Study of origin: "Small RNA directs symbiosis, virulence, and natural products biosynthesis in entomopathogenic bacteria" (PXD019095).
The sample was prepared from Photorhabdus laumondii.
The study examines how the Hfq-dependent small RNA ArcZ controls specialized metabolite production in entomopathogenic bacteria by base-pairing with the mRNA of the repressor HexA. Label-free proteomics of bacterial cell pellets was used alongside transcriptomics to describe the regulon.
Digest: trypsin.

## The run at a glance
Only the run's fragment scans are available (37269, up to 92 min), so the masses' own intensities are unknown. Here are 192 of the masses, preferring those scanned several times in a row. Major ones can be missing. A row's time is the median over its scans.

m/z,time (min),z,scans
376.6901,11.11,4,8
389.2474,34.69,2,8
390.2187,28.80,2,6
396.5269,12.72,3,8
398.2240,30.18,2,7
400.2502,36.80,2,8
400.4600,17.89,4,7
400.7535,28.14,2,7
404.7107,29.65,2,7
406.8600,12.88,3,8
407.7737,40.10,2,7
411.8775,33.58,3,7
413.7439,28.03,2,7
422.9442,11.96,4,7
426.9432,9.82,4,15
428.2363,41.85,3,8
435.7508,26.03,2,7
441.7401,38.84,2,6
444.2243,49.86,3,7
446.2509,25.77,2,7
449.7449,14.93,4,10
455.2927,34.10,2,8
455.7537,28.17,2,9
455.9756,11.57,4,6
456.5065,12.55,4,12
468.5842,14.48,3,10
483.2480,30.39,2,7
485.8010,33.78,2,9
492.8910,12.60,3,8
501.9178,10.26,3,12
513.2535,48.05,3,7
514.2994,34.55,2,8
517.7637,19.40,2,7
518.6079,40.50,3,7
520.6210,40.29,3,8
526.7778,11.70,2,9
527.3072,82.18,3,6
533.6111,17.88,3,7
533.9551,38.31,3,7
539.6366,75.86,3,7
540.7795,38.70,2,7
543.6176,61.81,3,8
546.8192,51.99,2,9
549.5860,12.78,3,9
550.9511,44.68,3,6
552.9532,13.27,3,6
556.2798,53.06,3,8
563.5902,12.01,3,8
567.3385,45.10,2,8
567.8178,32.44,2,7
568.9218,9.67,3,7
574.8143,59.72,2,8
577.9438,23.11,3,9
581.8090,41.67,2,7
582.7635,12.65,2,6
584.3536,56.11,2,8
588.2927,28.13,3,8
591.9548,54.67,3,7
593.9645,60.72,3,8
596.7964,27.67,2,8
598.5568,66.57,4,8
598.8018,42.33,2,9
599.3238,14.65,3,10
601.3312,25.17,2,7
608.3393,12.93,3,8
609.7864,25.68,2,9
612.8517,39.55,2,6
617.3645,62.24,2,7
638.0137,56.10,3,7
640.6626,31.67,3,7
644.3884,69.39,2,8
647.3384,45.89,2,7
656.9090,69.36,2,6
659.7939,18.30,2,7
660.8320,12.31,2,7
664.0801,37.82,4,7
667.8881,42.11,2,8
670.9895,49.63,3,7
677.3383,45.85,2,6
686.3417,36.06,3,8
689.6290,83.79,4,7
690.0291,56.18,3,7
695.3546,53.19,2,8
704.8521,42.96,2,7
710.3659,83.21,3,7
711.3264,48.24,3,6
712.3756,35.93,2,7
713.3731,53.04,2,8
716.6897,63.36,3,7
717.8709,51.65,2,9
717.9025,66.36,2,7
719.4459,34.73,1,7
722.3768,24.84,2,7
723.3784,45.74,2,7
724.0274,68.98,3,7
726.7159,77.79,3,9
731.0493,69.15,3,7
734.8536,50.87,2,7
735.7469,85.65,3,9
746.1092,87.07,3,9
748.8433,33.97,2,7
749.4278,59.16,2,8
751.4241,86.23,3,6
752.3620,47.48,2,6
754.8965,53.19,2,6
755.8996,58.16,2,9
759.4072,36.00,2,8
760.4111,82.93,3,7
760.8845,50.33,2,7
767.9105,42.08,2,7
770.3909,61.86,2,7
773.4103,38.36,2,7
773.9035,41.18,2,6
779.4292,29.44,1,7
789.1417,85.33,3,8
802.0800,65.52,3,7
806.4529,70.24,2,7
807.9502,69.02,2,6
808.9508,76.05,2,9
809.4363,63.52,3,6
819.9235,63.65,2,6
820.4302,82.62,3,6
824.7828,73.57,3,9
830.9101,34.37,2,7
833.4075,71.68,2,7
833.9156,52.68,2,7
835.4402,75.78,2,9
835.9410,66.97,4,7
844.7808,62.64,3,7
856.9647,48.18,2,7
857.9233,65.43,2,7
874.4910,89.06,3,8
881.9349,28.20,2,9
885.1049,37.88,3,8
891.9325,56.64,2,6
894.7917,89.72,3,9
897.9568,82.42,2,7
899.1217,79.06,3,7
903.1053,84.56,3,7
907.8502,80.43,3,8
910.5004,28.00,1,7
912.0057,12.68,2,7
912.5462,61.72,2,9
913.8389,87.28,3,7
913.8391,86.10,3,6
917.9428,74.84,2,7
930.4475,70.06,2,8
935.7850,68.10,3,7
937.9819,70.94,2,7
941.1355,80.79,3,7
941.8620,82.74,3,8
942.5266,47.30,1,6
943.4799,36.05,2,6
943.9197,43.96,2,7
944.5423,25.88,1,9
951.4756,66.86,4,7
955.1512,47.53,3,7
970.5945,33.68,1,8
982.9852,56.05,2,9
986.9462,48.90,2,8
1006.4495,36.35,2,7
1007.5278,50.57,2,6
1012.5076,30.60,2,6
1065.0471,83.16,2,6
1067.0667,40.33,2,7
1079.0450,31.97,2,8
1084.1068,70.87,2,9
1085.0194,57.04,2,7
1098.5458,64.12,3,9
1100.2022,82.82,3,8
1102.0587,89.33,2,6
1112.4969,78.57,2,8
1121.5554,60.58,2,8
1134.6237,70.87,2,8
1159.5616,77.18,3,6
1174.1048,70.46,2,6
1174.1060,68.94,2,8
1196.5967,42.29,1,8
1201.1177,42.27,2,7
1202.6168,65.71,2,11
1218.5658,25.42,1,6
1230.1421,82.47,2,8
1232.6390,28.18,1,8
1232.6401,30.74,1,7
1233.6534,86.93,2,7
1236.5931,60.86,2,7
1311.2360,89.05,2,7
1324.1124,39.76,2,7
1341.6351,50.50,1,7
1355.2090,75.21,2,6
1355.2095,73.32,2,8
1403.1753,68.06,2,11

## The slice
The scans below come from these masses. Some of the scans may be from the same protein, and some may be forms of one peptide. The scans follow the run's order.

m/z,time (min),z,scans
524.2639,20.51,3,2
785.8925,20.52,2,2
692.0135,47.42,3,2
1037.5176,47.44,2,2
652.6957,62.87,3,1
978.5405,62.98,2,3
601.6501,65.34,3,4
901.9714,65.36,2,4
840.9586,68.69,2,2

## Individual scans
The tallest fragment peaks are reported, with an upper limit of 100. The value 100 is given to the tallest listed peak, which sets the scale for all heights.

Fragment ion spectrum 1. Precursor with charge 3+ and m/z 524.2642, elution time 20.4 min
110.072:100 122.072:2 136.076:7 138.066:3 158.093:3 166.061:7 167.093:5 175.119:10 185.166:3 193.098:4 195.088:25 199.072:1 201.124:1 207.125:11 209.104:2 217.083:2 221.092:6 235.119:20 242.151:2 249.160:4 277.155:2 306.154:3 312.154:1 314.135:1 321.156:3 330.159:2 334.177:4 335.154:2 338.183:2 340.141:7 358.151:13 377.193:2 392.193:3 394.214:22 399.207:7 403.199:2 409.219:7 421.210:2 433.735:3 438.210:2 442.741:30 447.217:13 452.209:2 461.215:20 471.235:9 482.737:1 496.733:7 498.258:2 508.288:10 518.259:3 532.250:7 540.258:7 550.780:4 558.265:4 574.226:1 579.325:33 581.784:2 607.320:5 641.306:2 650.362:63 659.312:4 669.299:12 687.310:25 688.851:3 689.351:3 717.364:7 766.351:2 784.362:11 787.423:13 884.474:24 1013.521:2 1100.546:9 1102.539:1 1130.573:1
First choice: HGYISEPHAAVAYR (99%)
Peak assignments:
* 110.072 = imm H
* 650.362 = y6
* 579.325 = y5
* 442.741 = y8++
* 195.088 = b2
* 687.310 = b6
* 884.474 = y8
* 394.214 = y7++
* 235.119 = int. PH
* 461.215 = b8++
* 358.151 = b3
* 787.423 = y7
* 669.299 = b6-H2O
* 784.362 = b7
* 207.125 = int. PH-CO
* 175.119 = y1
* 508.288 = y4
* 1100.546 = y10
* 471.235 = b4
* 409.219 = y3
* 717.364 = y13++
* 540.258 = b5-H2O
* 532.250 = b10++
* 496.733 = b9++
* 340.141 = b3-H2O
* 136.076 = imm Y
* 221.092 = int. GY
* 167.093 = a2
* 607.320 = y11++
* 550.780 = y10++
* 659.312 = a6
* 558.265 = b5
* 249.160 = int. YI-CO
* 193.098 = int. GY-CO
* 334.177 = int. GYI
* 392.193 = y3-NH3
* 321.156 = y2-NH3
* 689.351 = y12++ M+1
* 158.093 = y1-NH3
* 688.851 = y12++
* 518.259 = prec-H2O+++
* 306.154 = int. PHA
* 209.104 = int. HA
* 1013.521 = y9
* 452.209 = b8-H2O++
* 581.784 = b11++
* 498.258 = y9-H2O++
* 766.351 = b7-H2O
* 277.155 = int. YI
* 377.193 = int. PHAA
* 330.159 = a3
* 421.210 = int. GYIS
* 335.154 = b6-H2O++
* 242.151 = int. AAV
* 217.083 = int. SE
* 338.183 = y2
* 201.124 = int. IS
* 199.072 = int. SE-H2O
* 314.135 = int. SEP

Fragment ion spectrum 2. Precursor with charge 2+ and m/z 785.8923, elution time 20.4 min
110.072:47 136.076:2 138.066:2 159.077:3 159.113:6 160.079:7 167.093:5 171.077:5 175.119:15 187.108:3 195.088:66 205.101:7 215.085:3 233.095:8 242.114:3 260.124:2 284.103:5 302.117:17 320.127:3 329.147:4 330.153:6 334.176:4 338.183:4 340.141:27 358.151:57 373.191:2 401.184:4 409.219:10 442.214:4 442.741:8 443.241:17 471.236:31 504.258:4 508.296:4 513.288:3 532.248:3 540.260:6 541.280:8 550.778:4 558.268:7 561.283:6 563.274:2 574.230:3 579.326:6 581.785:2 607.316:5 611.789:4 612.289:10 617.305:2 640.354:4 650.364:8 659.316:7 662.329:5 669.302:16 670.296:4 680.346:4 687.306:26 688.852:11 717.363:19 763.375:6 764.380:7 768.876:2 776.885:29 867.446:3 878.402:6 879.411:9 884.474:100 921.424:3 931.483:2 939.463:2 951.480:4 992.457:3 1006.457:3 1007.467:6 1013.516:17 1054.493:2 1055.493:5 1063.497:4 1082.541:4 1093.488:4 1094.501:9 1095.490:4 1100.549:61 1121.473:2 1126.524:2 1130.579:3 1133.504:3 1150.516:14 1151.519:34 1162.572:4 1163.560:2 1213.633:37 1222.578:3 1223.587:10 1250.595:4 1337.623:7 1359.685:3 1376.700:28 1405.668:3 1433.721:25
The same neutral mass as scan 1, at another charge and at about the same time. Recurring here: scan 1's y8, y8++, y9, y10, y10++, y11++, y12++ and y13++.
First choice: HGYISEPHAAVAYR (99%)
Peak assignments:
* 884.474 = y8
* 195.088 = b2
* 1100.549 = y10
* 358.151 = b3
* 110.072 = imm H
* 1213.633 = y11
* 471.236 = b4
* 776.885 = prec-H2O++
* 1376.700 = y12
* 340.141 = b3-H2O
* 687.306 = b6
* 1433.721 = y13
* 717.363 = y13++
* 443.241 = a4
* 1013.516 = y9
* 669.302 = b6-H2O
* 175.119 = y1
* 688.852 = y12++
* 409.219 = y3
* 442.741 = y8++
* 650.364 = y6
* 558.268 = b5
* 659.316 = a6
* 540.260 = b5-H2O
* 579.326 = y5
* 330.153 = a3
* 167.093 = a2
* 607.316 = y11++
* 550.778 = y10++
* 670.296 = b6-H2O M+1
* 680.346 = y12-NH3++
* 334.176 = int. GYI
* 1082.541 = y10-H2O
* 1162.572 = b11
* 338.183 = y2
* 1063.497 = b10
* 532.248 = b10++
* 867.446 = y8-NH3
* 921.424 = b8
* 992.457 = b9
* 136.076 = imm Y
* 581.785 = b11++
* 617.305 = b12++
* 1163.560 = b11 M+1
Further peaks fit a co-eluting peptide: MTSVGSQDTTGPMTR, charge 2, m/z 784.85; its peaks: b2 233.095, b3 320.127, y4 504.258, y5 561.283, y6 662.329, y7 763.375, y8 878.402, y9 1006.457, y10 1093.488, y11 1150.516

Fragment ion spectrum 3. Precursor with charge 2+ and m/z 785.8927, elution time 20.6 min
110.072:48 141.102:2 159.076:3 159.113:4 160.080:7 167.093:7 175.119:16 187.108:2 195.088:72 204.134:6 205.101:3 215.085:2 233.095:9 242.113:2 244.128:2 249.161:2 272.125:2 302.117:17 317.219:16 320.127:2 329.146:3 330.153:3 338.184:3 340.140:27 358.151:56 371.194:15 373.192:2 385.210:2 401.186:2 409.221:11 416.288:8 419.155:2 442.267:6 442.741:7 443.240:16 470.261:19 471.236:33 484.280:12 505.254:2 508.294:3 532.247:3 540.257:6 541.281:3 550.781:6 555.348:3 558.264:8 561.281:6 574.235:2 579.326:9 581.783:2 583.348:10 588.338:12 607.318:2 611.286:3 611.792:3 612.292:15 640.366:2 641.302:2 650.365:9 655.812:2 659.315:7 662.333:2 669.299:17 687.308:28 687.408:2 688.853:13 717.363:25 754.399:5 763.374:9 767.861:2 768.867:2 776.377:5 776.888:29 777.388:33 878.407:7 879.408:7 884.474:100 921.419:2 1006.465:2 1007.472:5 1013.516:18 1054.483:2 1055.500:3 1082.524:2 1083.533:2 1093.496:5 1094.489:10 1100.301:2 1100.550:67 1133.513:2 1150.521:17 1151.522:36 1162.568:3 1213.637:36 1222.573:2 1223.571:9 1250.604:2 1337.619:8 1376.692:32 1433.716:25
Same neutral mass as scan 1, in a different charge state and at about the same time. Shared peaks include scan 1's y8, y8++, y9, y10, y10++, y11++, y12++ and y13++.
First choice: HGYISEPHAAVAYR (99%)
Peak assignments:
* 884.474 = y8
* 195.088 = b2
* 1100.550 = y10
* 358.151 = b3
* 110.072 = imm H
* 1213.637 = y11
* 777.388 = prec-NH3++
* 471.236 = b4
* 1376.692 = y12
* 776.888 = prec-H2O++
* 687.308 = b6
* 340.140 = b3-H2O
* 1433.716 = y13
* 717.363 = y13++
* 1013.516 = y9
* 669.299 = b6-H2O
* 175.119 = y1
* 443.240 = a4
* 688.853 = y12++
* 409.221 = y3
* 579.326 = y5
* 650.365 = y6
* 558.264 = b5
* 167.093 = a2
* 442.741 = y8++
* 659.315 = a6
* 540.257 = b5-H2O
* 550.781 = y10++
* 338.184 = y2
* 532.247 = b10++
* 330.153 = a3
* 508.294 = y4
* 1162.568 = b11
* 581.783 = b11++
* 1083.533 = y10-NH3
* 921.419 = b8
* 607.318 = y11++
* 1082.524 = y10-H2O
Further peaks fit a co-eluting peptide: MTSVGSQDTTGPMTR, charge 2, m/z 784.85; its peaks: b2 233.095, b3 320.127, y5 561.281, y6 662.333, y7 763.374, y8 878.407, y9 1006.465, y10 1093.496, y11 1150.521

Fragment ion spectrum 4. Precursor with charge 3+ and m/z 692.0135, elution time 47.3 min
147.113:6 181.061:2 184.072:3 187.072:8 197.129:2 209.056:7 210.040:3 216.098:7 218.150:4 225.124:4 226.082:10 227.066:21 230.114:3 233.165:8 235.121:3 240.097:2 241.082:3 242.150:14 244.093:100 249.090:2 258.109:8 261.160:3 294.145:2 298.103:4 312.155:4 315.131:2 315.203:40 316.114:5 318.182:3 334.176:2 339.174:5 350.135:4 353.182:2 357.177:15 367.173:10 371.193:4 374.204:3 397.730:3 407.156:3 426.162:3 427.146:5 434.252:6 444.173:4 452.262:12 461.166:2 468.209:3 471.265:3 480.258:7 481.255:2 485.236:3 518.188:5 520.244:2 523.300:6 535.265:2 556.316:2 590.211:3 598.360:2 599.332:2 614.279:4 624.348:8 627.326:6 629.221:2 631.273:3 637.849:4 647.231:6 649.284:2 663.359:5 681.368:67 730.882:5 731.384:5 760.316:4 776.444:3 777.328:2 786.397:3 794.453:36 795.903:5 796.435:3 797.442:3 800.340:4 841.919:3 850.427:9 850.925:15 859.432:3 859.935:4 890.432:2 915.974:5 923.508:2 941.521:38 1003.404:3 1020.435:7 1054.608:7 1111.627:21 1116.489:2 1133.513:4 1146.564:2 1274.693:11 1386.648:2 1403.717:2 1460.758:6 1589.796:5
First choice: DQLQEGEYGLFLGTAHPAK (99%)
Peak assignments:
* 244.093 = b2
* 681.368 = y7
* 315.203 = y3
* 941.521 = y9
* 794.453 = y8
* 227.066 = b2-NH3
* 1111.627 = y11
* 357.177 = b3
* 850.925 = y16-NH3++
* 242.150 = int. QL
* 452.262 = y4
* 1274.693 = y12
* 226.082 = b2-H2O
* 367.173 = int. GTAH
* 850.427 = y16-H2O++
* 187.072 = int. EG
* 624.348 = y6
* 258.109 = int. QE
* 233.165 = int. LF-CO
* 1054.608 = y10
* 1020.435 = b9
* 216.098 = a2
* 523.300 = y5
* 434.252 = y4-H2O
* 147.113 = y1
* 1460.758 = y14
* 663.359 = y7-H2O
* 731.384 = y14++ M+1
* 316.114 = int. EGE
* 915.974 = y17++
* 1589.796 = y15
* 730.882 = y14++
* 371.193 = int. LQE
* 859.935 = y16++ M+1
* 298.103 = int. EGE-H2O
* 1133.513 = b10
* 637.849 = y12++
* 218.150 = y2
* 350.135 = int. GEY
* 614.279 = b5
* 800.340 = b7
* 444.173 = int. QEGE
* 407.156 = int. GEYG
* 397.730 = y8++
* 859.432 = y16++
* 1003.404 = b9-NH3
* 261.160 = int. LF
* 786.397 = y15-H2O++
* 471.265 = y9++
* 485.236 = b4
* 318.182 = int. GLF
* 468.209 = b4-NH3
* 230.114 = int. GTA
* 776.444 = y8-H2O
* 235.121 = int. HP
* 334.176 = int. YGL
* 923.508 = y9-H2O
* 353.182 = int. LQE-H2O
* 315.131 = int. QEG
* 1116.489 = b10-NH3
* 240.097 = int. QE-H2O
* 556.316 = y11++

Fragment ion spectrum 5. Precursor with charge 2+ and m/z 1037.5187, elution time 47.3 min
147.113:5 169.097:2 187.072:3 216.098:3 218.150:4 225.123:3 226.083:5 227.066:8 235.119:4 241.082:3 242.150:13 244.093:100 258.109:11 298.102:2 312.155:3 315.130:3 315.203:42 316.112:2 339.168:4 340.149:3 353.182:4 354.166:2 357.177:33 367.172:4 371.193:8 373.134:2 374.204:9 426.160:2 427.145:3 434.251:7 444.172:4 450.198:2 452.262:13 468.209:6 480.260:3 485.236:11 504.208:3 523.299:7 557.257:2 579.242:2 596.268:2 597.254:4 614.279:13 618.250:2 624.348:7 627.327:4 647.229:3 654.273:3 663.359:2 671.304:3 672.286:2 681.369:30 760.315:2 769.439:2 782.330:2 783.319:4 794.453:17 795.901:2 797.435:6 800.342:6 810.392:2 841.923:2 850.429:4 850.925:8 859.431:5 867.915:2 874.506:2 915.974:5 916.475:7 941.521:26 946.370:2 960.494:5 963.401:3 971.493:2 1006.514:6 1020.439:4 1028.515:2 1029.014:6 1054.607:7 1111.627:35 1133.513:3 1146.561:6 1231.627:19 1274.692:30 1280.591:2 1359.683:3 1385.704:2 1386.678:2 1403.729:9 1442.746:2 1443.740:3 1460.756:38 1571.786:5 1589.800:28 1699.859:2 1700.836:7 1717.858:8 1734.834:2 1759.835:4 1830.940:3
The same neutral mass as scan 4, at another charge and at about the same time. Recurring here: scan 4's y9, y10, y11, y12, y14, y15, y16++ and y17++.
First choice: DQLQEGEYGLFLGTAHPAK (99%)
Peak assignments:
* 244.093 = b2
* 315.203 = y3
* 1460.756 = y14
* 1111.627 = y11
* 357.177 = b3
* 681.369 = y7
* 1274.692 = y12
* 1589.800 = y15
* 941.521 = y9
* 794.453 = y8
* 452.262 = y4
* 614.279 = b5
* 242.150 = int. QL
* 485.236 = b4
* 258.109 = int. QE
* 1403.729 = y13
* 371.193 = int. LQE
* 227.066 = b2-NH3
* 1717.858 = y16
* 850.925 = y16-NH3++
* 1054.607 = y10
* 1700.836 = y16-NH3
* 434.251 = y4-H2O
* 916.475 = y17++ M+1
* 523.299 = y5
* 624.348 = y6
* 800.342 = b7
* 468.209 = b4-NH3
* 1029.014 = prec-H2O++ M+1
* 1571.786 = y15-H2O
* 147.113 = y1
* 915.974 = y17++
* 226.083 = b2-H2O
* 859.431 = y16++
* 444.172 = int. QEGE
* 850.429 = y16-H2O++
* 783.319 = b7-NH3
* 339.168 = b3-H2O
* 1759.835 = b16
* 367.172 = int. GTAH
* 353.182 = int. LQE-H2O
* 235.119 = int. HP
* 218.150 = y2
* 597.254 = b5-NH3
* 671.304 = b6
* 315.130 = int. QEG
* 216.098 = a2
* 187.072 = int. EG
* 1133.513 = b10
* 963.401 = b8
* 654.273 = b6-NH3
* 1830.940 = y17
* 1443.740 = y14-NH3
* 340.149 = b3-NH3
* 596.268 = b5-H2O
* 1442.746 = y14-H2O
* 1028.515 = prec-H2O++
* 1280.591 = b11
* 782.330 = b7-H2O
* 1699.859 = y16-H2O
* 169.097 = int. PA
* 971.493 = y18-NH3++
* 663.359 = y7-H2O
* 298.102 = int. EGE-H2O
* 316.112 = int. EGE

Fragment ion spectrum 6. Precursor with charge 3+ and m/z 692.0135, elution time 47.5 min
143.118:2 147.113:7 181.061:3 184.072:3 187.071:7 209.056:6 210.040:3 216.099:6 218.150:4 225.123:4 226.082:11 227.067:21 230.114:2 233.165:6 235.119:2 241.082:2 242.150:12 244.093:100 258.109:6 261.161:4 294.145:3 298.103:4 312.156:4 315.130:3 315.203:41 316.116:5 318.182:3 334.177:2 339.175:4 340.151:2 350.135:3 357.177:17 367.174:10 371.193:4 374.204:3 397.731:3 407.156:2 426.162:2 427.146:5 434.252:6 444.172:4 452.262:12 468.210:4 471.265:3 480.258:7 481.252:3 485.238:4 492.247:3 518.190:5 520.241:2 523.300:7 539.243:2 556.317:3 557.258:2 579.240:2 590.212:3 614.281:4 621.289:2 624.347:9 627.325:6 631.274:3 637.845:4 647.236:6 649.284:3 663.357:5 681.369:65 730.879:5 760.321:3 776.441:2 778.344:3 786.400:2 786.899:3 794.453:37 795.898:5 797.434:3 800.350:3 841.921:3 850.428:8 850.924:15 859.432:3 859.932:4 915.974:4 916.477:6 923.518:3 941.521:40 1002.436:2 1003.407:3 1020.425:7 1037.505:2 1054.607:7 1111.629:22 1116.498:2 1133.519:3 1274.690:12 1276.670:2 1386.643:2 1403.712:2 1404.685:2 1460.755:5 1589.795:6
The same precursor as scan 4 and at about the same time. Recurring here: scan 4's y11++, y12, y12++, y14, y14++, y15, y16++ and y17++.
First choice: DQLQEGEYGLFLGTAHPAK (99%)
Peak assignments:
* 244.093 = b2
* 681.369 = y7
* 315.203 = y3
* 941.521 = y9
* 794.453 = y8
* 1111.629 = y11
* 227.067 = b2-NH3
* 357.177 = b3
* 850.924 = y16-NH3++
* 452.262 = y4
* 1274.690 = y12
* 242.150 = int. QL
* 226.082 = b2-H2O
* 367.174 = int. GTAH
* 624.347 = y6
* 850.428 = y16-H2O++
* 187.071 = int. EG
* 1054.607 = y10
* 1020.425 = b9
* 147.113 = y1
* 523.300 = y5
* 916.477 = y17++ M+1
* 233.165 = int. LF-CO
* 216.099 = a2
* 434.252 = y4-H2O
* 258.109 = int. QE
* 1589.795 = y15
* 1460.755 = y14
* 663.357 = y7-H2O
* 316.116 = int. EGE
* 730.879 = y14++
* 915.974 = y17++
* 468.210 = b4-NH3
* 614.281 = b5
* 859.932 = y16++ M+1
* 637.845 = y12++
* 444.172 = int. QEGE
* 218.150 = y2
* 371.193 = int. LQE
* 298.103 = int. EGE-H2O
* 261.161 = int. LF
* 485.238 = b4
* 556.317 = y11++
* 350.135 = int. GEY
* 1133.519 = b10
* 1003.407 = b9-NH3
* 786.899 = y15-H2O++ M+1
* 471.265 = y9++
* 397.731 = y8++
* 481.252 = int. YGLF
* 923.518 = y9-H2O
* 800.350 = b7
* 315.130 = int. QEG
* 859.432 = y16++
* 318.182 = int. GLF
* 776.441 = y8-H2O
* 407.156 = int. GEYG
* 334.177 = int. YGL
* 230.114 = int. GTA
* 786.400 = y15-H2O++
* 340.151 = b3-NH3
* 235.119 = int. HP
* 1037.505 = prec++

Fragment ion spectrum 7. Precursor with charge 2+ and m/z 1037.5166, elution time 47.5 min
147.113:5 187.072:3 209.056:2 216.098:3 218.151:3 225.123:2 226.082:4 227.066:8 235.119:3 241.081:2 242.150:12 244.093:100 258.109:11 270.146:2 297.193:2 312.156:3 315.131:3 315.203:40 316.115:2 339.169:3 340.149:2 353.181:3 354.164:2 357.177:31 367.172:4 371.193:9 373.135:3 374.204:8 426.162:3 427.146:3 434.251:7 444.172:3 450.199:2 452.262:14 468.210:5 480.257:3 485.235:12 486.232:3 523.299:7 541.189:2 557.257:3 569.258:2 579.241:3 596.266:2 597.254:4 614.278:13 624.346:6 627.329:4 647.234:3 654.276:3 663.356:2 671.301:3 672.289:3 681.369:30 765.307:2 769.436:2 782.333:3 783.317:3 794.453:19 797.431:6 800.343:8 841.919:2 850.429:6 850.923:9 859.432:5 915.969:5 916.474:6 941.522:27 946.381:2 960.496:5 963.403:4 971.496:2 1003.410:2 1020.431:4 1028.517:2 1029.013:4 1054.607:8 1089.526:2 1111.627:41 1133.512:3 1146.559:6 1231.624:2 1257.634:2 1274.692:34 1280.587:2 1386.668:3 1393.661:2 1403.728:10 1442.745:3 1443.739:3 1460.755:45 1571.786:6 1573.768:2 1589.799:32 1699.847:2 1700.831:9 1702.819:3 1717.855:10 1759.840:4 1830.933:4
Same neutral mass as scan 4, at another charge and at about the same time. Shared peaks include that scan's y9, y10, y11, y12, y14, y15, y16++ and y17++.
First choice: DQLQEGEYGLFLGTAHPAK (99%)
Peak assignments:
* 244.093 = b2
* 1460.755 = y14
* 1111.627 = y11
* 315.203 = y3
* 1274.692 = y12
* 1589.799 = y15
* 357.177 = b3
* 681.369 = y7
* 941.522 = y9
* 794.453 = y8
* 452.262 = y4
* 614.278 = b5
* 485.235 = b4
* 242.150 = int. QL
* 258.109 = int. QE
* 1717.855 = y16
* 1403.728 = y13
* 1700.831 = y16-NH3
* 371.193 = int. LQE
* 850.923 = y16-NH3++
* 227.066 = b2-NH3
* 1054.607 = y10
* 800.343 = b7
* 523.299 = y5
* 434.251 = y4-H2O
* 916.474 = y17++ M+1
* 624.346 = y6
* 1571.786 = y15-H2O
* 850.429 = y16-H2O++
* 468.210 = b4-NH3
* 915.969 = y17++
* 859.432 = y16++
* 147.113 = y1
* 226.082 = b2-H2O
* 1759.840 = b16
* 1020.431 = b9
* 367.172 = int. GTAH
* 1029.013 = prec-NH3++
* 597.254 = b5-NH3
* 1830.933 = y17
* 963.403 = b8
* 444.172 = int. QEGE
* 654.276 = b6-NH3
* 315.131 = int. QEG
* 486.232 = b4 M+1
* 1443.739 = y14-NH3
* 783.317 = b7-NH3
* 339.169 = b3-H2O
* 671.301 = b6
* 235.119 = int. HP
* 216.098 = a2
* 218.151 = y2
* 782.333 = b7-H2O
* 1133.512 = b10
* 187.072 = int. EG
* 1442.745 = y14-H2O
* 353.181 = int. LQE-H2O
* 596.266 = b5-H2O
* 1280.587 = b11
* 1028.517 = prec-H2O++
* 340.149 = b3-NH3
* 1699.847 = y16-H2O
* 971.496 = y18-NH3++
* 1393.661 = b12
* 663.356 = y7-H2O
* 1003.410 = b9-NH3
* 946.381 = b8-NH3
* 297.193 = y3-H2O
* 316.115 = int. EGE

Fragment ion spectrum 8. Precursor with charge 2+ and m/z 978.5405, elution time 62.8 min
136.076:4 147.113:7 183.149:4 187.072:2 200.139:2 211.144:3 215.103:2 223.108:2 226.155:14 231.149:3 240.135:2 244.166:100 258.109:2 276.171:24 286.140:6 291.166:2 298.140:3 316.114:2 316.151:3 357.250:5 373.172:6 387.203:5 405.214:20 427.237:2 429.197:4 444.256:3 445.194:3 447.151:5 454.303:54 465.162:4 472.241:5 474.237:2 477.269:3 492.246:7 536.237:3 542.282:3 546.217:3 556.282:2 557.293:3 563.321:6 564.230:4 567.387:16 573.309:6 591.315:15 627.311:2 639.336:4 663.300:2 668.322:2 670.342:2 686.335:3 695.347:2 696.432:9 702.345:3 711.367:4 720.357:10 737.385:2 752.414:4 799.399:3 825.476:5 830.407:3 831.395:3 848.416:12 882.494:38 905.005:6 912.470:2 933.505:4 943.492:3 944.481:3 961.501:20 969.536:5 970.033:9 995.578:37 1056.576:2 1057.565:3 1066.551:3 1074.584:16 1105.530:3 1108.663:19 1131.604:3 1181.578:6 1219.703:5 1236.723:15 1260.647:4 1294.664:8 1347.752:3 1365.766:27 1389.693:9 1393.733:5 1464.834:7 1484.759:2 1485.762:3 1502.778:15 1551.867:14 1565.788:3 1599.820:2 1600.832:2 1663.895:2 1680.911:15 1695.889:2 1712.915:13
First choice: FKESVEQILGEELPLPK (99%)
Peak assignments:
* 244.166 = y2
* 454.303 = y4
* 882.494 = y8
* 995.578 = y9
* 1365.766 = y12
* 276.171 = b2
* 405.214 = b3
* 961.501 = b8
* 1108.663 = y10
* 567.387 = y5
* 1074.584 = b9
* 1680.911 = y15
* 1502.778 = b13
* 1236.723 = y11
* 591.315 = b5
* 226.155 = y2-H2O
* 1551.867 = y14
* 1712.915 = b15
* 848.416 = b7
* 720.357 = b6
* 970.033 = prec-NH3++
* 1389.693 = b12
* 696.432 = y6
* 1464.834 = y13
* 147.113 = y1
* 492.246 = b4
* 573.309 = b5-H2O
* 905.005 = y16++
* 563.321 = a5
* 387.203 = b3-H2O
* 969.536 = prec-H2O++
* 825.476 = y7
* 357.250 = y3
* 1219.703 = y11-NH3
* 1260.647 = b11
* 933.505 = a8
* 183.149 = int. LP-CO
* 429.197 = int. LGEE
* 944.481 = b8-NH3
* 943.492 = b8-H2O
* 298.140 = int. ESV-H2O
* 211.144 = int. LP
* 830.407 = b7-H2O
* 316.151 = int. ESV
* 702.345 = b6-H2O
* 445.194 = int. ESVE
* 1485.762 = b13-NH3
* 1131.604 = b10
* 831.395 = b7-NH3
* 1057.565 = b9-NH3
* 1347.752 = y12-H2O
* 1056.576 = b9-H2O
* 1695.889 = b15-NH3
* 695.347 = b12++
* 1600.832 = b14 M+1
* 474.237 = b4-H2O
* 1484.759 = b13-H2O
* 258.109 = int. EQ
* 1663.895 = y15-NH3
* 1599.820 = b14
* 316.114 = int. GEE
* 187.072 = int. GE

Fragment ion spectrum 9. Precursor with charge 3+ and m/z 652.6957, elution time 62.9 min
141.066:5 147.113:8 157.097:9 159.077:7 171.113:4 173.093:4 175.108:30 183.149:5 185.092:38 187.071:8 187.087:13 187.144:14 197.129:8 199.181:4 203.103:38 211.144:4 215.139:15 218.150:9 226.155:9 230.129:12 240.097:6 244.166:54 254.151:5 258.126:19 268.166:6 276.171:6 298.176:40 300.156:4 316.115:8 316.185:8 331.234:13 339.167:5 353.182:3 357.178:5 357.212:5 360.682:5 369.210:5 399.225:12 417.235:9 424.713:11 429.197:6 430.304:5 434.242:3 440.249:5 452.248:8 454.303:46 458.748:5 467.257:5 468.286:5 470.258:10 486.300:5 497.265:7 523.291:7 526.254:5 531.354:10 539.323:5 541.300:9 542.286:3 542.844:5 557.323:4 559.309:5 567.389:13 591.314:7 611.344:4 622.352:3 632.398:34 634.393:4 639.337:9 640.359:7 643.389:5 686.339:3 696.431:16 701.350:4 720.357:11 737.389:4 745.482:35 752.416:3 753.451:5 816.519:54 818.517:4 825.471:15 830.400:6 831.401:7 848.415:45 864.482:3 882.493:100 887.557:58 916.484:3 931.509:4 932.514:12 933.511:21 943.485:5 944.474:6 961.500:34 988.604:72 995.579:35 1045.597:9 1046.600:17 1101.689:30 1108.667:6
The same neutral mass as scan 8, at another charge and at about the same time. Recurring here: that scan's y2, y4, y5, y6, y7, y8, y9 and y10.
First choice: FKESVEQILGEELPLPK (99%)
Peak assignments:
* 882.493 = y8
* 244.166 = y2
* 454.303 = y4
* 848.415 = b7
* 995.579 = y9
* 961.500 = b8
* 933.511 = a8
* 696.431 = y6
* 825.471 = y7
* 567.389 = y5
* 720.357 = b6
* 424.713 = b7++
* 470.258 = int. VEQI
* 226.155 = y2-H2O
* 147.113 = y1
* 316.115 = int. GEE
* 591.314 = b5
* 944.474 = b8-NH3
* 830.400 = b7-H2O
* 276.171 = b2
* 1108.667 = y10
* 429.197 = int. LGEE
* 943.485 = b8-H2O
* 357.178 = int. VEQ
* 339.167 = int. VEQ-H2O
* 360.682 = b6++
* 300.156 = int. LGE
* 864.482 = y8-H2O
* 686.339 = b12-H2O++
Further peaks fit a co-eluting peptide: TTLTAAITTVLAK, charge 2, m/z 652.40; its peaks: b2 203.103, y2 218.150, b3 316.185, y3 331.234, b4 417.235, y4 430.304, y5 531.354, b6 559.309, y6 632.398, y7 745.482, y8 816.519, y9 887.557, y10 988.604, y11 1101.689

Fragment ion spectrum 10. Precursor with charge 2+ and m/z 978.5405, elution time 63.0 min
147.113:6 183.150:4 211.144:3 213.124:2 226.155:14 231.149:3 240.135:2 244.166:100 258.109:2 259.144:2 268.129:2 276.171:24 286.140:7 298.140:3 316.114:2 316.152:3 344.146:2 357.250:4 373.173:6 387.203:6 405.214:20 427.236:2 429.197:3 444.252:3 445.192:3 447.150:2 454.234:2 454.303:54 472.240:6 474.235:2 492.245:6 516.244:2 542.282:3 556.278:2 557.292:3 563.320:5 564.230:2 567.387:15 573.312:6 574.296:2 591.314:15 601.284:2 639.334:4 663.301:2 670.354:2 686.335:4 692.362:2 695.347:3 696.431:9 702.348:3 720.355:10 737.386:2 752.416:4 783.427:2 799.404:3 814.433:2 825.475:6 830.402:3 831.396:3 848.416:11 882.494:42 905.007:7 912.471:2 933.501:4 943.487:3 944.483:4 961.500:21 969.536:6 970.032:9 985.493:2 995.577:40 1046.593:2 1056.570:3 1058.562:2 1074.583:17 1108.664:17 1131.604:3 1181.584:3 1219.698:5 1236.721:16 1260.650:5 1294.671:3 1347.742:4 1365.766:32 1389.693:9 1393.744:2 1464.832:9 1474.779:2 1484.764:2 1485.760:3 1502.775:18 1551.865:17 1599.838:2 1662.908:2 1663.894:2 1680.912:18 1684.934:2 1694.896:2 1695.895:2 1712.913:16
Same precursor as scan 8 and at about the same time. Recurring here: that scan's y9, y10, y11, y12, y13, y14, y15 and y16++.
First choice: FKESVEQILGEELPLPK (99%)
Peak assignments:
* 244.166 = y2
* 454.303 = y4
* 882.494 = y8
* 995.577 = y9
* 1365.766 = y12
* 276.171 = b2
* 961.500 = b8
* 405.214 = b3
* 1502.775 = b13
* 1680.912 = y15
* 1108.664 = y10
* 1074.583 = b9
* 1551.865 = y14
* 1712.913 = b15
* 1236.721 = y11
* 591.314 = b5
* 567.387 = y5
* 226.155 = y2-H2O
* 848.416 = b7
* 720.355 = b6
* 1389.693 = b12
* 1464.832 = y13
* 970.032 = prec-NH3++
* 696.431 = y6
* 905.007 = y16++
* 492.245 = b4
* 825.475 = y7
* 969.536 = prec-H2O++
* 147.113 = y1
* 387.203 = b3-H2O
* 563.320 = a5
* 1219.698 = y11-NH3
* 1260.650 = b11
* 183.150 = int. LP-CO
* 357.250 = y3
* 944.483 = b8-H2O M+1
* 933.501 = a8
* 1347.742 = y12-H2O
* 298.140 = int. ESV-H2O
* 943.487 = b8-H2O
* 1131.604 = b10
* 444.252 = int. KESV
* 702.348 = b6-H2O
* 429.197 = int. LGEE
* 1056.570 = b9-H2O
* 831.396 = b7-NH3
* 211.144 = int. LP
* 445.192 = int. ESVE
* 1485.760 = b13-NH3
* 695.347 = b12++
* 316.152 = int. ESV
* 830.402 = b7-H2O
* 1599.838 = b14
* 1663.894 = y15-NH3
* 474.235 = b4-H2O
* 1484.764 = b13-H2O
* 1695.895 = b15-NH3
* 259.144 = b2-NH3
* 258.109 = int. EQ
* 1662.908 = y15-H2O
* 1694.896 = b15-H2O
* 1684.934 = a15
* 692.362 = a6
* 1474.779 = a13
* 1046.593 = a9
* 316.114 = int. GEE

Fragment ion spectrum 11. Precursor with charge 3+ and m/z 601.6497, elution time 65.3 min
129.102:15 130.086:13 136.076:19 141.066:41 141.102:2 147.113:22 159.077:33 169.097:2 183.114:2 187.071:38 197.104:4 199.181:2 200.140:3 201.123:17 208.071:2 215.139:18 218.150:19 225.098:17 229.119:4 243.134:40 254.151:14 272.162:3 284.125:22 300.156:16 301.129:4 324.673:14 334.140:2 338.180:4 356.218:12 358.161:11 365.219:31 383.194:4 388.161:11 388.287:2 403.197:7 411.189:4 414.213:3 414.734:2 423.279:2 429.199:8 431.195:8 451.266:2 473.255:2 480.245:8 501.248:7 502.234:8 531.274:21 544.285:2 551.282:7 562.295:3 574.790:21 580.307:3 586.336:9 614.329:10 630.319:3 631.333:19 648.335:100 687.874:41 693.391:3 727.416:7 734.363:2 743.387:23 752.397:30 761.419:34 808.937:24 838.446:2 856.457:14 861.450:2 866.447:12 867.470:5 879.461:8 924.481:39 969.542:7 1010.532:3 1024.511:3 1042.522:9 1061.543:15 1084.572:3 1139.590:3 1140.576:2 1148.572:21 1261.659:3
First choice: ADLELLSHYLPADFAK (99%)
Peak assignments:
* 648.335 = y6
* 687.874 = y12++
* 243.134 = int. LE
* 924.481 = y8
* 187.071 = b2
* 761.419 = y7
* 159.077 = a2
* 365.219 = y3
* 752.397 = y13++
* 808.937 = y14++
* 284.125 = int. PAD
* 147.113 = y1
* 574.790 = y10++
* 531.274 = y9++
* 1148.572 = y10
* 136.076 = imm Y
* 218.150 = y2
* 631.333 = y11++
* 215.139 = int. LE-CO
* 225.098 = int. SH
* 201.123 = y2-NH3
* 300.156 = b3
* 129.102 = y1-H2O
* 1061.543 = y9
* 324.673 = y6++
* 130.086 = y1-NH3
* 356.218 = int. LEL
* 866.447 = y15++
* 388.161 = int. SHY
* 358.161 = int. DLE
* 1042.522 = b9
* 502.234 = int. PADFA
* 480.245 = y4
* 429.199 = b4
* 879.461 = b8
* 431.195 = int. PADF
* 551.282 = y5
* 501.248 = int. LSHY
* 197.104 = int. SH-CO
* 411.189 = b4-H2O
* 229.119 = int. DL
* 301.129 = int. HY
* 338.180 = int. LSH
* 1261.659 = y11
* 200.140 = y2-H2O
* 1024.511 = b9-H2O
* 630.319 = y6-H2O
* 414.213 = int. HYL
* 272.162 = a3
* 334.140 = int. ADF
* 451.266 = int. LLSH
* 861.450 = b8-H2O
* 169.097 = int. PA
* 141.102 = int. PA-CO
* 183.114 = y3++

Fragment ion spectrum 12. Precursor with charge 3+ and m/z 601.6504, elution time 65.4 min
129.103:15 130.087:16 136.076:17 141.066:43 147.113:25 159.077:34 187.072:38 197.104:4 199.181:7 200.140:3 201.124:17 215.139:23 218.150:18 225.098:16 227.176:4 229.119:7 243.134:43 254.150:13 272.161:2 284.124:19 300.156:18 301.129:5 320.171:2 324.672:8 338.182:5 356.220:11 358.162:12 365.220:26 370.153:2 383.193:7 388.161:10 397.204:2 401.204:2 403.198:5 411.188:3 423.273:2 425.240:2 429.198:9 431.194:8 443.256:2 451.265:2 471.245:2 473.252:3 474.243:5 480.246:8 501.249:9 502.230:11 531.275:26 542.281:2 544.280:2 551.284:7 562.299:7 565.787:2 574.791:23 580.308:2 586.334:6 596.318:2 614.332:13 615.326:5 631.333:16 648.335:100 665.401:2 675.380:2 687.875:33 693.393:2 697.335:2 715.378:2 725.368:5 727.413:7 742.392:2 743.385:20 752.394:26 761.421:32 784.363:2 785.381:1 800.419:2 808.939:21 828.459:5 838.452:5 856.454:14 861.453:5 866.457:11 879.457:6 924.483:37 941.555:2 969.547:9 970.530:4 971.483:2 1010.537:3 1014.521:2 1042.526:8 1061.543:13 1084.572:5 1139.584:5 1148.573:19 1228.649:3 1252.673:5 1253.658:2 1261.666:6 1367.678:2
Same precursor as scan 11 and at about the same time. The peaks in common include that scan's y10, y10++, y11, y11++, y12++, y13++, y14++ and y15++.
First choice: ADLELLSHYLPADFAK (99%)
Peak assignments:
* 648.335 = y6
* 243.134 = int. LE
* 187.072 = b2
* 924.483 = y8
* 159.077 = a2
* 687.875 = y12++
* 761.421 = y7
* 531.275 = y9++
* 752.394 = y13++
* 365.220 = y3
* 147.113 = y1
* 215.139 = int. LE-CO
* 574.791 = y10++
* 808.939 = y14++
* 284.124 = int. PAD
* 1148.573 = y10
* 218.150 = y2
* 300.156 = b3
* 136.076 = imm Y
* 201.124 = y2-NH3
* 225.098 = int. SH
* 130.087 = y1-NH3
* 631.333 = y11++
* 129.103 = y1-H2O
* 1061.543 = y9
* 358.162 = int. DLE
* 866.457 = y15++
* 356.220 = int. LEL
* 502.230 = int. PADFA
* 388.161 = int. SHY
* 501.249 = int. LSHY
* 429.198 = b4
* 480.246 = y4
* 1042.526 = b9
* 324.672 = y6++
* 431.194 = int. PADF
* 199.181 = int. LL-CO
* 229.119 = int. DL
* 551.284 = y5
* 879.457 = b8
* 1261.666 = y11
* 338.182 = int. LSH
* 301.129 = int. HY
* 861.453 = b8-H2O
* 197.104 = int. SH-CO
* 227.176 = int. LL
* 200.140 = y2-H2O
* 411.188 = b4-H2O
* 471.245 = int. DLEL
* 1014.521 = a9
* 451.265 = int. LLSH
* 320.171 = int. LSH-H2O
* 401.204 = a4
* 272.161 = a3
* 542.281 = b5
* 565.787 = y10-H2O++
* 800.419 = y14-NH3++
* 397.204 = int. LPAD
* 370.153 = int. SHY-H2O
* 443.256 = int. ELLS

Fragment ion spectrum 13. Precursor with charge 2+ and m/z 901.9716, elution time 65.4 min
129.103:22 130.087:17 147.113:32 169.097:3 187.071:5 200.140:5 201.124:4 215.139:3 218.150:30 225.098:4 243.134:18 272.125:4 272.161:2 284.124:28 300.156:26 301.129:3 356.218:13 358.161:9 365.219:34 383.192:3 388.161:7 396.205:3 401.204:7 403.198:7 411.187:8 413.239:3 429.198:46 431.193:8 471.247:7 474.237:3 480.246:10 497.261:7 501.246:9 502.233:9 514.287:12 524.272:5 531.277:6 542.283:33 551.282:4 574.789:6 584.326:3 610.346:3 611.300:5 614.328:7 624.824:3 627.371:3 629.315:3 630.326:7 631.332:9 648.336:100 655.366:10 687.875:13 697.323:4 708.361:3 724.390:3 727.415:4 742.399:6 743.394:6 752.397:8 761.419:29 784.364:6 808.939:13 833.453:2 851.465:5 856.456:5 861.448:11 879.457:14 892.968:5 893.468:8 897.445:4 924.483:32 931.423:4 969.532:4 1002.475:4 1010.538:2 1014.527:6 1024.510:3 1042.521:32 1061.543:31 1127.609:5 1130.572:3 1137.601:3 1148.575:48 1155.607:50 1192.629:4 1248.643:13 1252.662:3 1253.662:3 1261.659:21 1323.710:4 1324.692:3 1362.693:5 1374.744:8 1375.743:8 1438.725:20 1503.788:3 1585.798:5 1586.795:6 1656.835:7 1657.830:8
The same neutral mass as scan 12, in a different charge state and at about the same time. Recurring here: that scan's y9++, y10, y10++, y11, y11++, y12++, y13++ and y14++.
First choice: ADLELLSHYLPADFAK (99%)
Peak assignments:
* 648.336 = y6
* 1155.607 = b10
* 1148.575 = y10
* 429.198 = b4
* 365.219 = y3
* 542.283 = b5
* 147.113 = y1
* 1042.521 = b9
* 924.483 = y8
* 1061.543 = y9
* 218.150 = y2
* 761.419 = y7
* 284.124 = int. PAD
* 300.156 = b3
* 129.103 = y1-H2O
* 1261.659 = y11
* 1438.725 = b13
* 243.134 = int. LE
* 130.087 = y1-NH3
* 879.457 = b8
* 808.939 = y14++
* 356.218 = int. LEL
* 687.875 = y12++
* 514.287 = a5
* 861.448 = b8-H2O
* 655.366 = b6
* 480.246 = y4
* 502.233 = int. PADFA
* 501.246 = int. LSHY
* 358.161 = int. DLE
* 631.332 = y11++
* 1657.830 = b15 M+1
* 893.468 = prec-H2O++ M+1
* 411.187 = b4-H2O
* 431.193 = int. PADF
* 1375.743 = y12 M+1
* 1374.744 = y12
* 752.397 = y13++
* 401.204 = a4
* 388.161 = int. SHY
* 630.326 = y6-H2O
* 1656.835 = b15
* 471.247 = int. DLEL
* 1586.795 = b14 M+1
* 742.399 = b7
* 574.789 = y10++
* 531.277 = y9++
* 1014.527 = a9
* 200.140 = y2-H2O
* 1585.798 = b14
* 892.968 = prec-H2O++
* 851.465 = a8
* 524.272 = b5-H2O
* 1127.609 = a10
* 187.071 = b2
* 551.282 = y5
* 201.124 = y2-NH3
* 225.098 = int. SH
* 1503.788 = y13
* 215.139 = int. LE-CO
* 627.371 = a6
* 1253.662 = b11 M+1
* 1137.601 = b10-H2O
* 1252.662 = b11
* 1130.572 = y10-H2O
* 1024.510 = b9-H2O
* 724.390 = b7-H2O
* 169.097 = int. PA
* 301.129 = int. HY
* 272.161 = a3

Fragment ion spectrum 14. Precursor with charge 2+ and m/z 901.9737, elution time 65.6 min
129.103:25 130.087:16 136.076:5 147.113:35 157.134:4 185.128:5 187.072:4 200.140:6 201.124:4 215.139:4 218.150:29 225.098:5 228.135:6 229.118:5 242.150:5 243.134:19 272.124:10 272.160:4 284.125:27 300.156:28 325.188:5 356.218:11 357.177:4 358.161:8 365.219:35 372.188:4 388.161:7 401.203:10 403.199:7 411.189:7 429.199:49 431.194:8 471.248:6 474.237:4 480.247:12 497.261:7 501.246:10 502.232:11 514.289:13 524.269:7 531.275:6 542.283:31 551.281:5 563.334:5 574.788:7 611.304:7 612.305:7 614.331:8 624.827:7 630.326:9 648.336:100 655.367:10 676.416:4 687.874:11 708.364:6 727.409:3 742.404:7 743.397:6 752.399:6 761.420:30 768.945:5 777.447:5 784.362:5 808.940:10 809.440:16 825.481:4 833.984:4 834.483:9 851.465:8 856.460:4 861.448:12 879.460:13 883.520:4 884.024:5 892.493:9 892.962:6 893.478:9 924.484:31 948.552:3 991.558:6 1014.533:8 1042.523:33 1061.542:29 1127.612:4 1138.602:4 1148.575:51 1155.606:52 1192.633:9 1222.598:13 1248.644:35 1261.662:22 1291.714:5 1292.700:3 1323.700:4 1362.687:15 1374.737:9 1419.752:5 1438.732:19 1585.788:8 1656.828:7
The same neutral mass as scan 12, at another charge and at about the same time. Recurring here: scan 12's y9, y9++, y10, y10++, y11, y12++, y13++ and y14++.
First choice: ADLELLSHYLPADFAK (99%)
Peak assignments:
* 648.336 = y6
* 1155.606 = b10
* 1148.575 = y10
* 429.199 = b4
* 365.219 = y3
* 147.113 = y1
* 1042.523 = b9
* 542.283 = b5
* 924.484 = y8
* 761.420 = y7
* 1061.542 = y9
* 218.150 = y2
* 300.156 = b3
* 284.125 = int. PAD
* 129.103 = y1-H2O
* 1261.662 = y11
* 243.134 = int. LE
* 1438.732 = b13
* 130.087 = y1-NH3
* 809.440 = y14++ M+1
* 879.460 = b8
* 514.289 = a5
* 480.247 = y4
* 861.448 = b8-H2O
* 687.874 = y12++
* 356.218 = int. LEL
* 502.232 = int. PADFA
* 655.367 = b6
* 808.940 = y14++
* 501.246 = int. LSHY
* 401.203 = a4
* 893.478 = prec-H2O++ M+1
* 1374.737 = y12
* 630.326 = y6-H2O
* 851.465 = a8
* 358.161 = int. DLE
* 1585.788 = b14
* 431.194 = int. PADF
* 1014.533 = a9
* 388.161 = int. SHY
* 411.189 = b4-H2O
* 1656.828 = b15
* 524.269 = b5-H2O
* 574.788 = y10++
* 742.404 = b7
* 200.140 = y2-H2O
* 752.399 = y13++
* 892.962 = prec-H2O++
* 471.248 = int. DLEL
* 743.397 = b7 M+1
* 531.275 = y9++
* 136.076 = imm Y
* 551.281 = y5
* 229.118 = int. DL
* 225.098 = int. SH
* 201.124 = y2-NH3
* 272.160 = a3
* 187.072 = b2
* 1127.612 = a10
* 215.139 = int. LE-CO
* 1323.700 = b12
Further peaks fit a co-eluting peptide: EAAIQVSNVAIFNAATGK, charge 2, m/z 902.48; its peaks: b3 272.124, y7 708.364, y9 892.493, y10 991.558, y12 1192.633, y13 1291.714, y14 1419.752

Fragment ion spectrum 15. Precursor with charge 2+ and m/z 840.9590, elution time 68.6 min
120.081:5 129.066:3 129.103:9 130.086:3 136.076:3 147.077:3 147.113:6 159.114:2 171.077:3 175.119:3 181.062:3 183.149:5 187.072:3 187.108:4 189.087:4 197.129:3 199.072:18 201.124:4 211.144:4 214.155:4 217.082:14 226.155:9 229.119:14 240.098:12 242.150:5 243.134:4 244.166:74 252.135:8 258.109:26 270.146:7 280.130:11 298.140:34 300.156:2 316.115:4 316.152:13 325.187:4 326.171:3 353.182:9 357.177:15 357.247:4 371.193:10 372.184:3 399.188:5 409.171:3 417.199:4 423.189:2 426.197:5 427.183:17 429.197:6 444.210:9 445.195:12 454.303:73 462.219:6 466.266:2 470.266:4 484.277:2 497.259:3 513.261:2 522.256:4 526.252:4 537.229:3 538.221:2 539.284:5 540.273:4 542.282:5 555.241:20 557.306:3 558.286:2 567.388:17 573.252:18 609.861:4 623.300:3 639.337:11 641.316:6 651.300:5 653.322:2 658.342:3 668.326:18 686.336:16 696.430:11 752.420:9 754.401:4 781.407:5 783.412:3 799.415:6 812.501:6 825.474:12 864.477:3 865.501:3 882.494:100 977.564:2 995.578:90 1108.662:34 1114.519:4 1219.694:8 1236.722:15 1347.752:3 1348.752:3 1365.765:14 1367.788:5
Compared with scan 9, the neutral mass is about 275.16 Da lighter. The peaks in common include scan 9's y2, y4, y5, y6, y7, y8, y9 and y10. Moved by the same mass: that scan's b5 to 316.152 (b3 here), b6 to 445.195 (b4 here), b7 to 573.252 (b5 here), b8 to 686.336 (b6 here).
First choice: ESVEQILGEELPLPK (99%)
Peak assignments:
* 882.494 = y8
* 995.578 = y9
* 244.166 = y2
* 454.303 = y4
* 298.140 = b3-H2O
* 1108.662 = y10
* 258.109 = int. EQ
* 555.241 = b5-H2O
* 199.072 = b2-H2O
* 573.252 = b5
* 668.326 = b6-H2O
* 427.183 = b4-H2O
* 567.388 = y5
* 686.336 = b6
* 1236.722 = y11
* 357.177 = int. VEQ
* 1365.765 = y12
* 217.082 = b2
* 229.119 = int. VE
* 316.152 = b3
* 825.474 = y7
* 240.098 = int. EQ-H2O
* 445.195 = b4
* 696.430 = y6
* 371.193 = int. EQI
* 444.210 = int. SVEQ
* 226.155 = y2-H2O
* 129.103 = y1-H2O
* 353.182 = int. EQI-H2O
* 1219.694 = y11-NH3
* 147.113 = y1
* 429.197 = int. LGEE
* 799.415 = b7
* 781.407 = b7-H2O
* 242.150 = int. QI
* 183.149 = int. LP-CO
* 211.144 = int. LP
* 243.134 = int. EL
* 316.115 = int. GEE
* 357.247 = y3
* 189.087 = a2
* 470.266 = int. VEQI
* 214.155 = int. QI-CO
* 187.108 = int. SV
* 417.199 = a4
* 201.124 = int. VE-CO
* 1114.519 = b10
* 609.861 = y11-H2O++
* 187.072 = int. GE
* 658.342 = a6
* 130.086 = y1-NH3
* 1348.752 = y12-H2O M+1
* 372.184 = int. EEL
* 1347.752 = y12-H2O
* 864.477 = y8-H2O
* 484.277 = int. EQIL
* 977.564 = y9-H2O
* 159.114 = int. SV-CO
* 300.156 = int. LGE

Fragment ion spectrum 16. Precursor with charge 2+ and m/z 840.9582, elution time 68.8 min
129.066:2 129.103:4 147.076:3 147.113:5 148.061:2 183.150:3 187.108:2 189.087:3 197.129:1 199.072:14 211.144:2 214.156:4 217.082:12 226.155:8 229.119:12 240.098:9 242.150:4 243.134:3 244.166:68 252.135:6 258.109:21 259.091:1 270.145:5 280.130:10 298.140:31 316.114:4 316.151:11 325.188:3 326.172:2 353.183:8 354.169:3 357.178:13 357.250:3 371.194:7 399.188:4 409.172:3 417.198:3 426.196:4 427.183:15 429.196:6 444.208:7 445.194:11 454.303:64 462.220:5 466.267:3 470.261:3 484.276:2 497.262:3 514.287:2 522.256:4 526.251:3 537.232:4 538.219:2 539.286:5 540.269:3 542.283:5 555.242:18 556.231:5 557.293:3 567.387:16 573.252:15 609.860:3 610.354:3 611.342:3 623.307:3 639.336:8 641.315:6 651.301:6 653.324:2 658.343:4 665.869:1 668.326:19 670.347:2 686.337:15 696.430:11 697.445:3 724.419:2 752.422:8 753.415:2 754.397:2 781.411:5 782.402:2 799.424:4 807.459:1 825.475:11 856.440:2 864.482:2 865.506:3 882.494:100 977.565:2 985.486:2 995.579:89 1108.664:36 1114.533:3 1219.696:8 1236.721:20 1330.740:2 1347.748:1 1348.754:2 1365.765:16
The same precursor as scan 15 and at about the same time. Recurring here: that scan's y5, y6, y7, y8, y9, y10, y11 and y12.
First choice: ESVEQILGEELPLPK (99%)
Peak assignments:
* 882.494 = y8
* 995.579 = y9
* 244.166 = y2
* 454.303 = y4
* 1108.664 = y10
* 298.140 = b3-H2O
* 258.109 = int. EQ
* 1236.721 = y11
* 668.326 = b6-H2O
* 555.242 = b5-H2O
* 567.387 = y5
* 1365.765 = y12
* 573.252 = b5
* 427.183 = b4-H2O
* 686.337 = b6
* 199.072 = b2-H2O
* 357.178 = int. VEQ
* 229.119 = int. VE
* 217.082 = b2
* 316.151 = b3
* 696.430 = y6
* 825.475 = y7
* 445.194 = b4
* 240.098 = int. EQ-H2O
* 1219.696 = y11-NH3
* 226.155 = y2-H2O
* 353.183 = int. EQI-H2O
* 371.194 = int. EQI
* 444.208 = int. SVEQ
* 429.196 = int. LGEE
* 556.231 = b5-NH3
* 147.113 = y1
* 781.411 = b7-H2O
* 658.343 = a6
* 242.150 = int. QI
* 316.114 = int. GEE
* 214.156 = int. QI-CO
* 129.103 = y1-H2O
* 799.424 = b7
* 610.354 = y11-NH3++
* 697.445 = y6 M+1
* 357.250 = y3
* 609.860 = y11-H2O++
* 243.134 = int. EL
* 417.198 = a4
* 470.261 = int. VEQI
* 1114.533 = b10
* 183.150 = int. LP-CO
* 189.087 = a2
* 187.108 = int. SV
* 977.565 = y9-H2O
* 211.144 = int. LP
* 782.402 = b7-NH3
* 985.486 = b9
* 856.440 = b8
* 864.482 = y8-H2O
* 484.276 = int. EQIL
* 259.091 = int. EE
* 807.459 = y7-H2O
* 1347.748 = y12-H2O

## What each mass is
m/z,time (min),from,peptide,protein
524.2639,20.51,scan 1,HGYISEPHAAVAYR,thrC
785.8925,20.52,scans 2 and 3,HGYISEPHAAVAYR,thrC
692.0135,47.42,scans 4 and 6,DQLQEGEYGLFLGTAHPAK,thrC
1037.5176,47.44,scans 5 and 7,DQLQEGEYGLFLGTAHPAK,thrC
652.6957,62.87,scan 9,FKESVEQILGEELPLPK,thrC
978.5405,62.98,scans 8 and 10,FKESVEQILGEELPLPK,thrC
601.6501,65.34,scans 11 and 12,ADLELLSHYLPADFAK,thrC
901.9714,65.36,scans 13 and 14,ADLELLSHYLPADFAK,thrC
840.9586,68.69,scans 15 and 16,ESVEQILGEELPLPK,thrC

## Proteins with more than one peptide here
- Scans 1, 2, 3, 4, 5, 6, 7, 8, 9, 10, 11, 12, 13, 14, 15 and 16: 5 peptides of Threonine synthase (thrC, A0A6L9JS78). These scans cover residues 346-359, 363-398 and 404-419 of its 432 residues.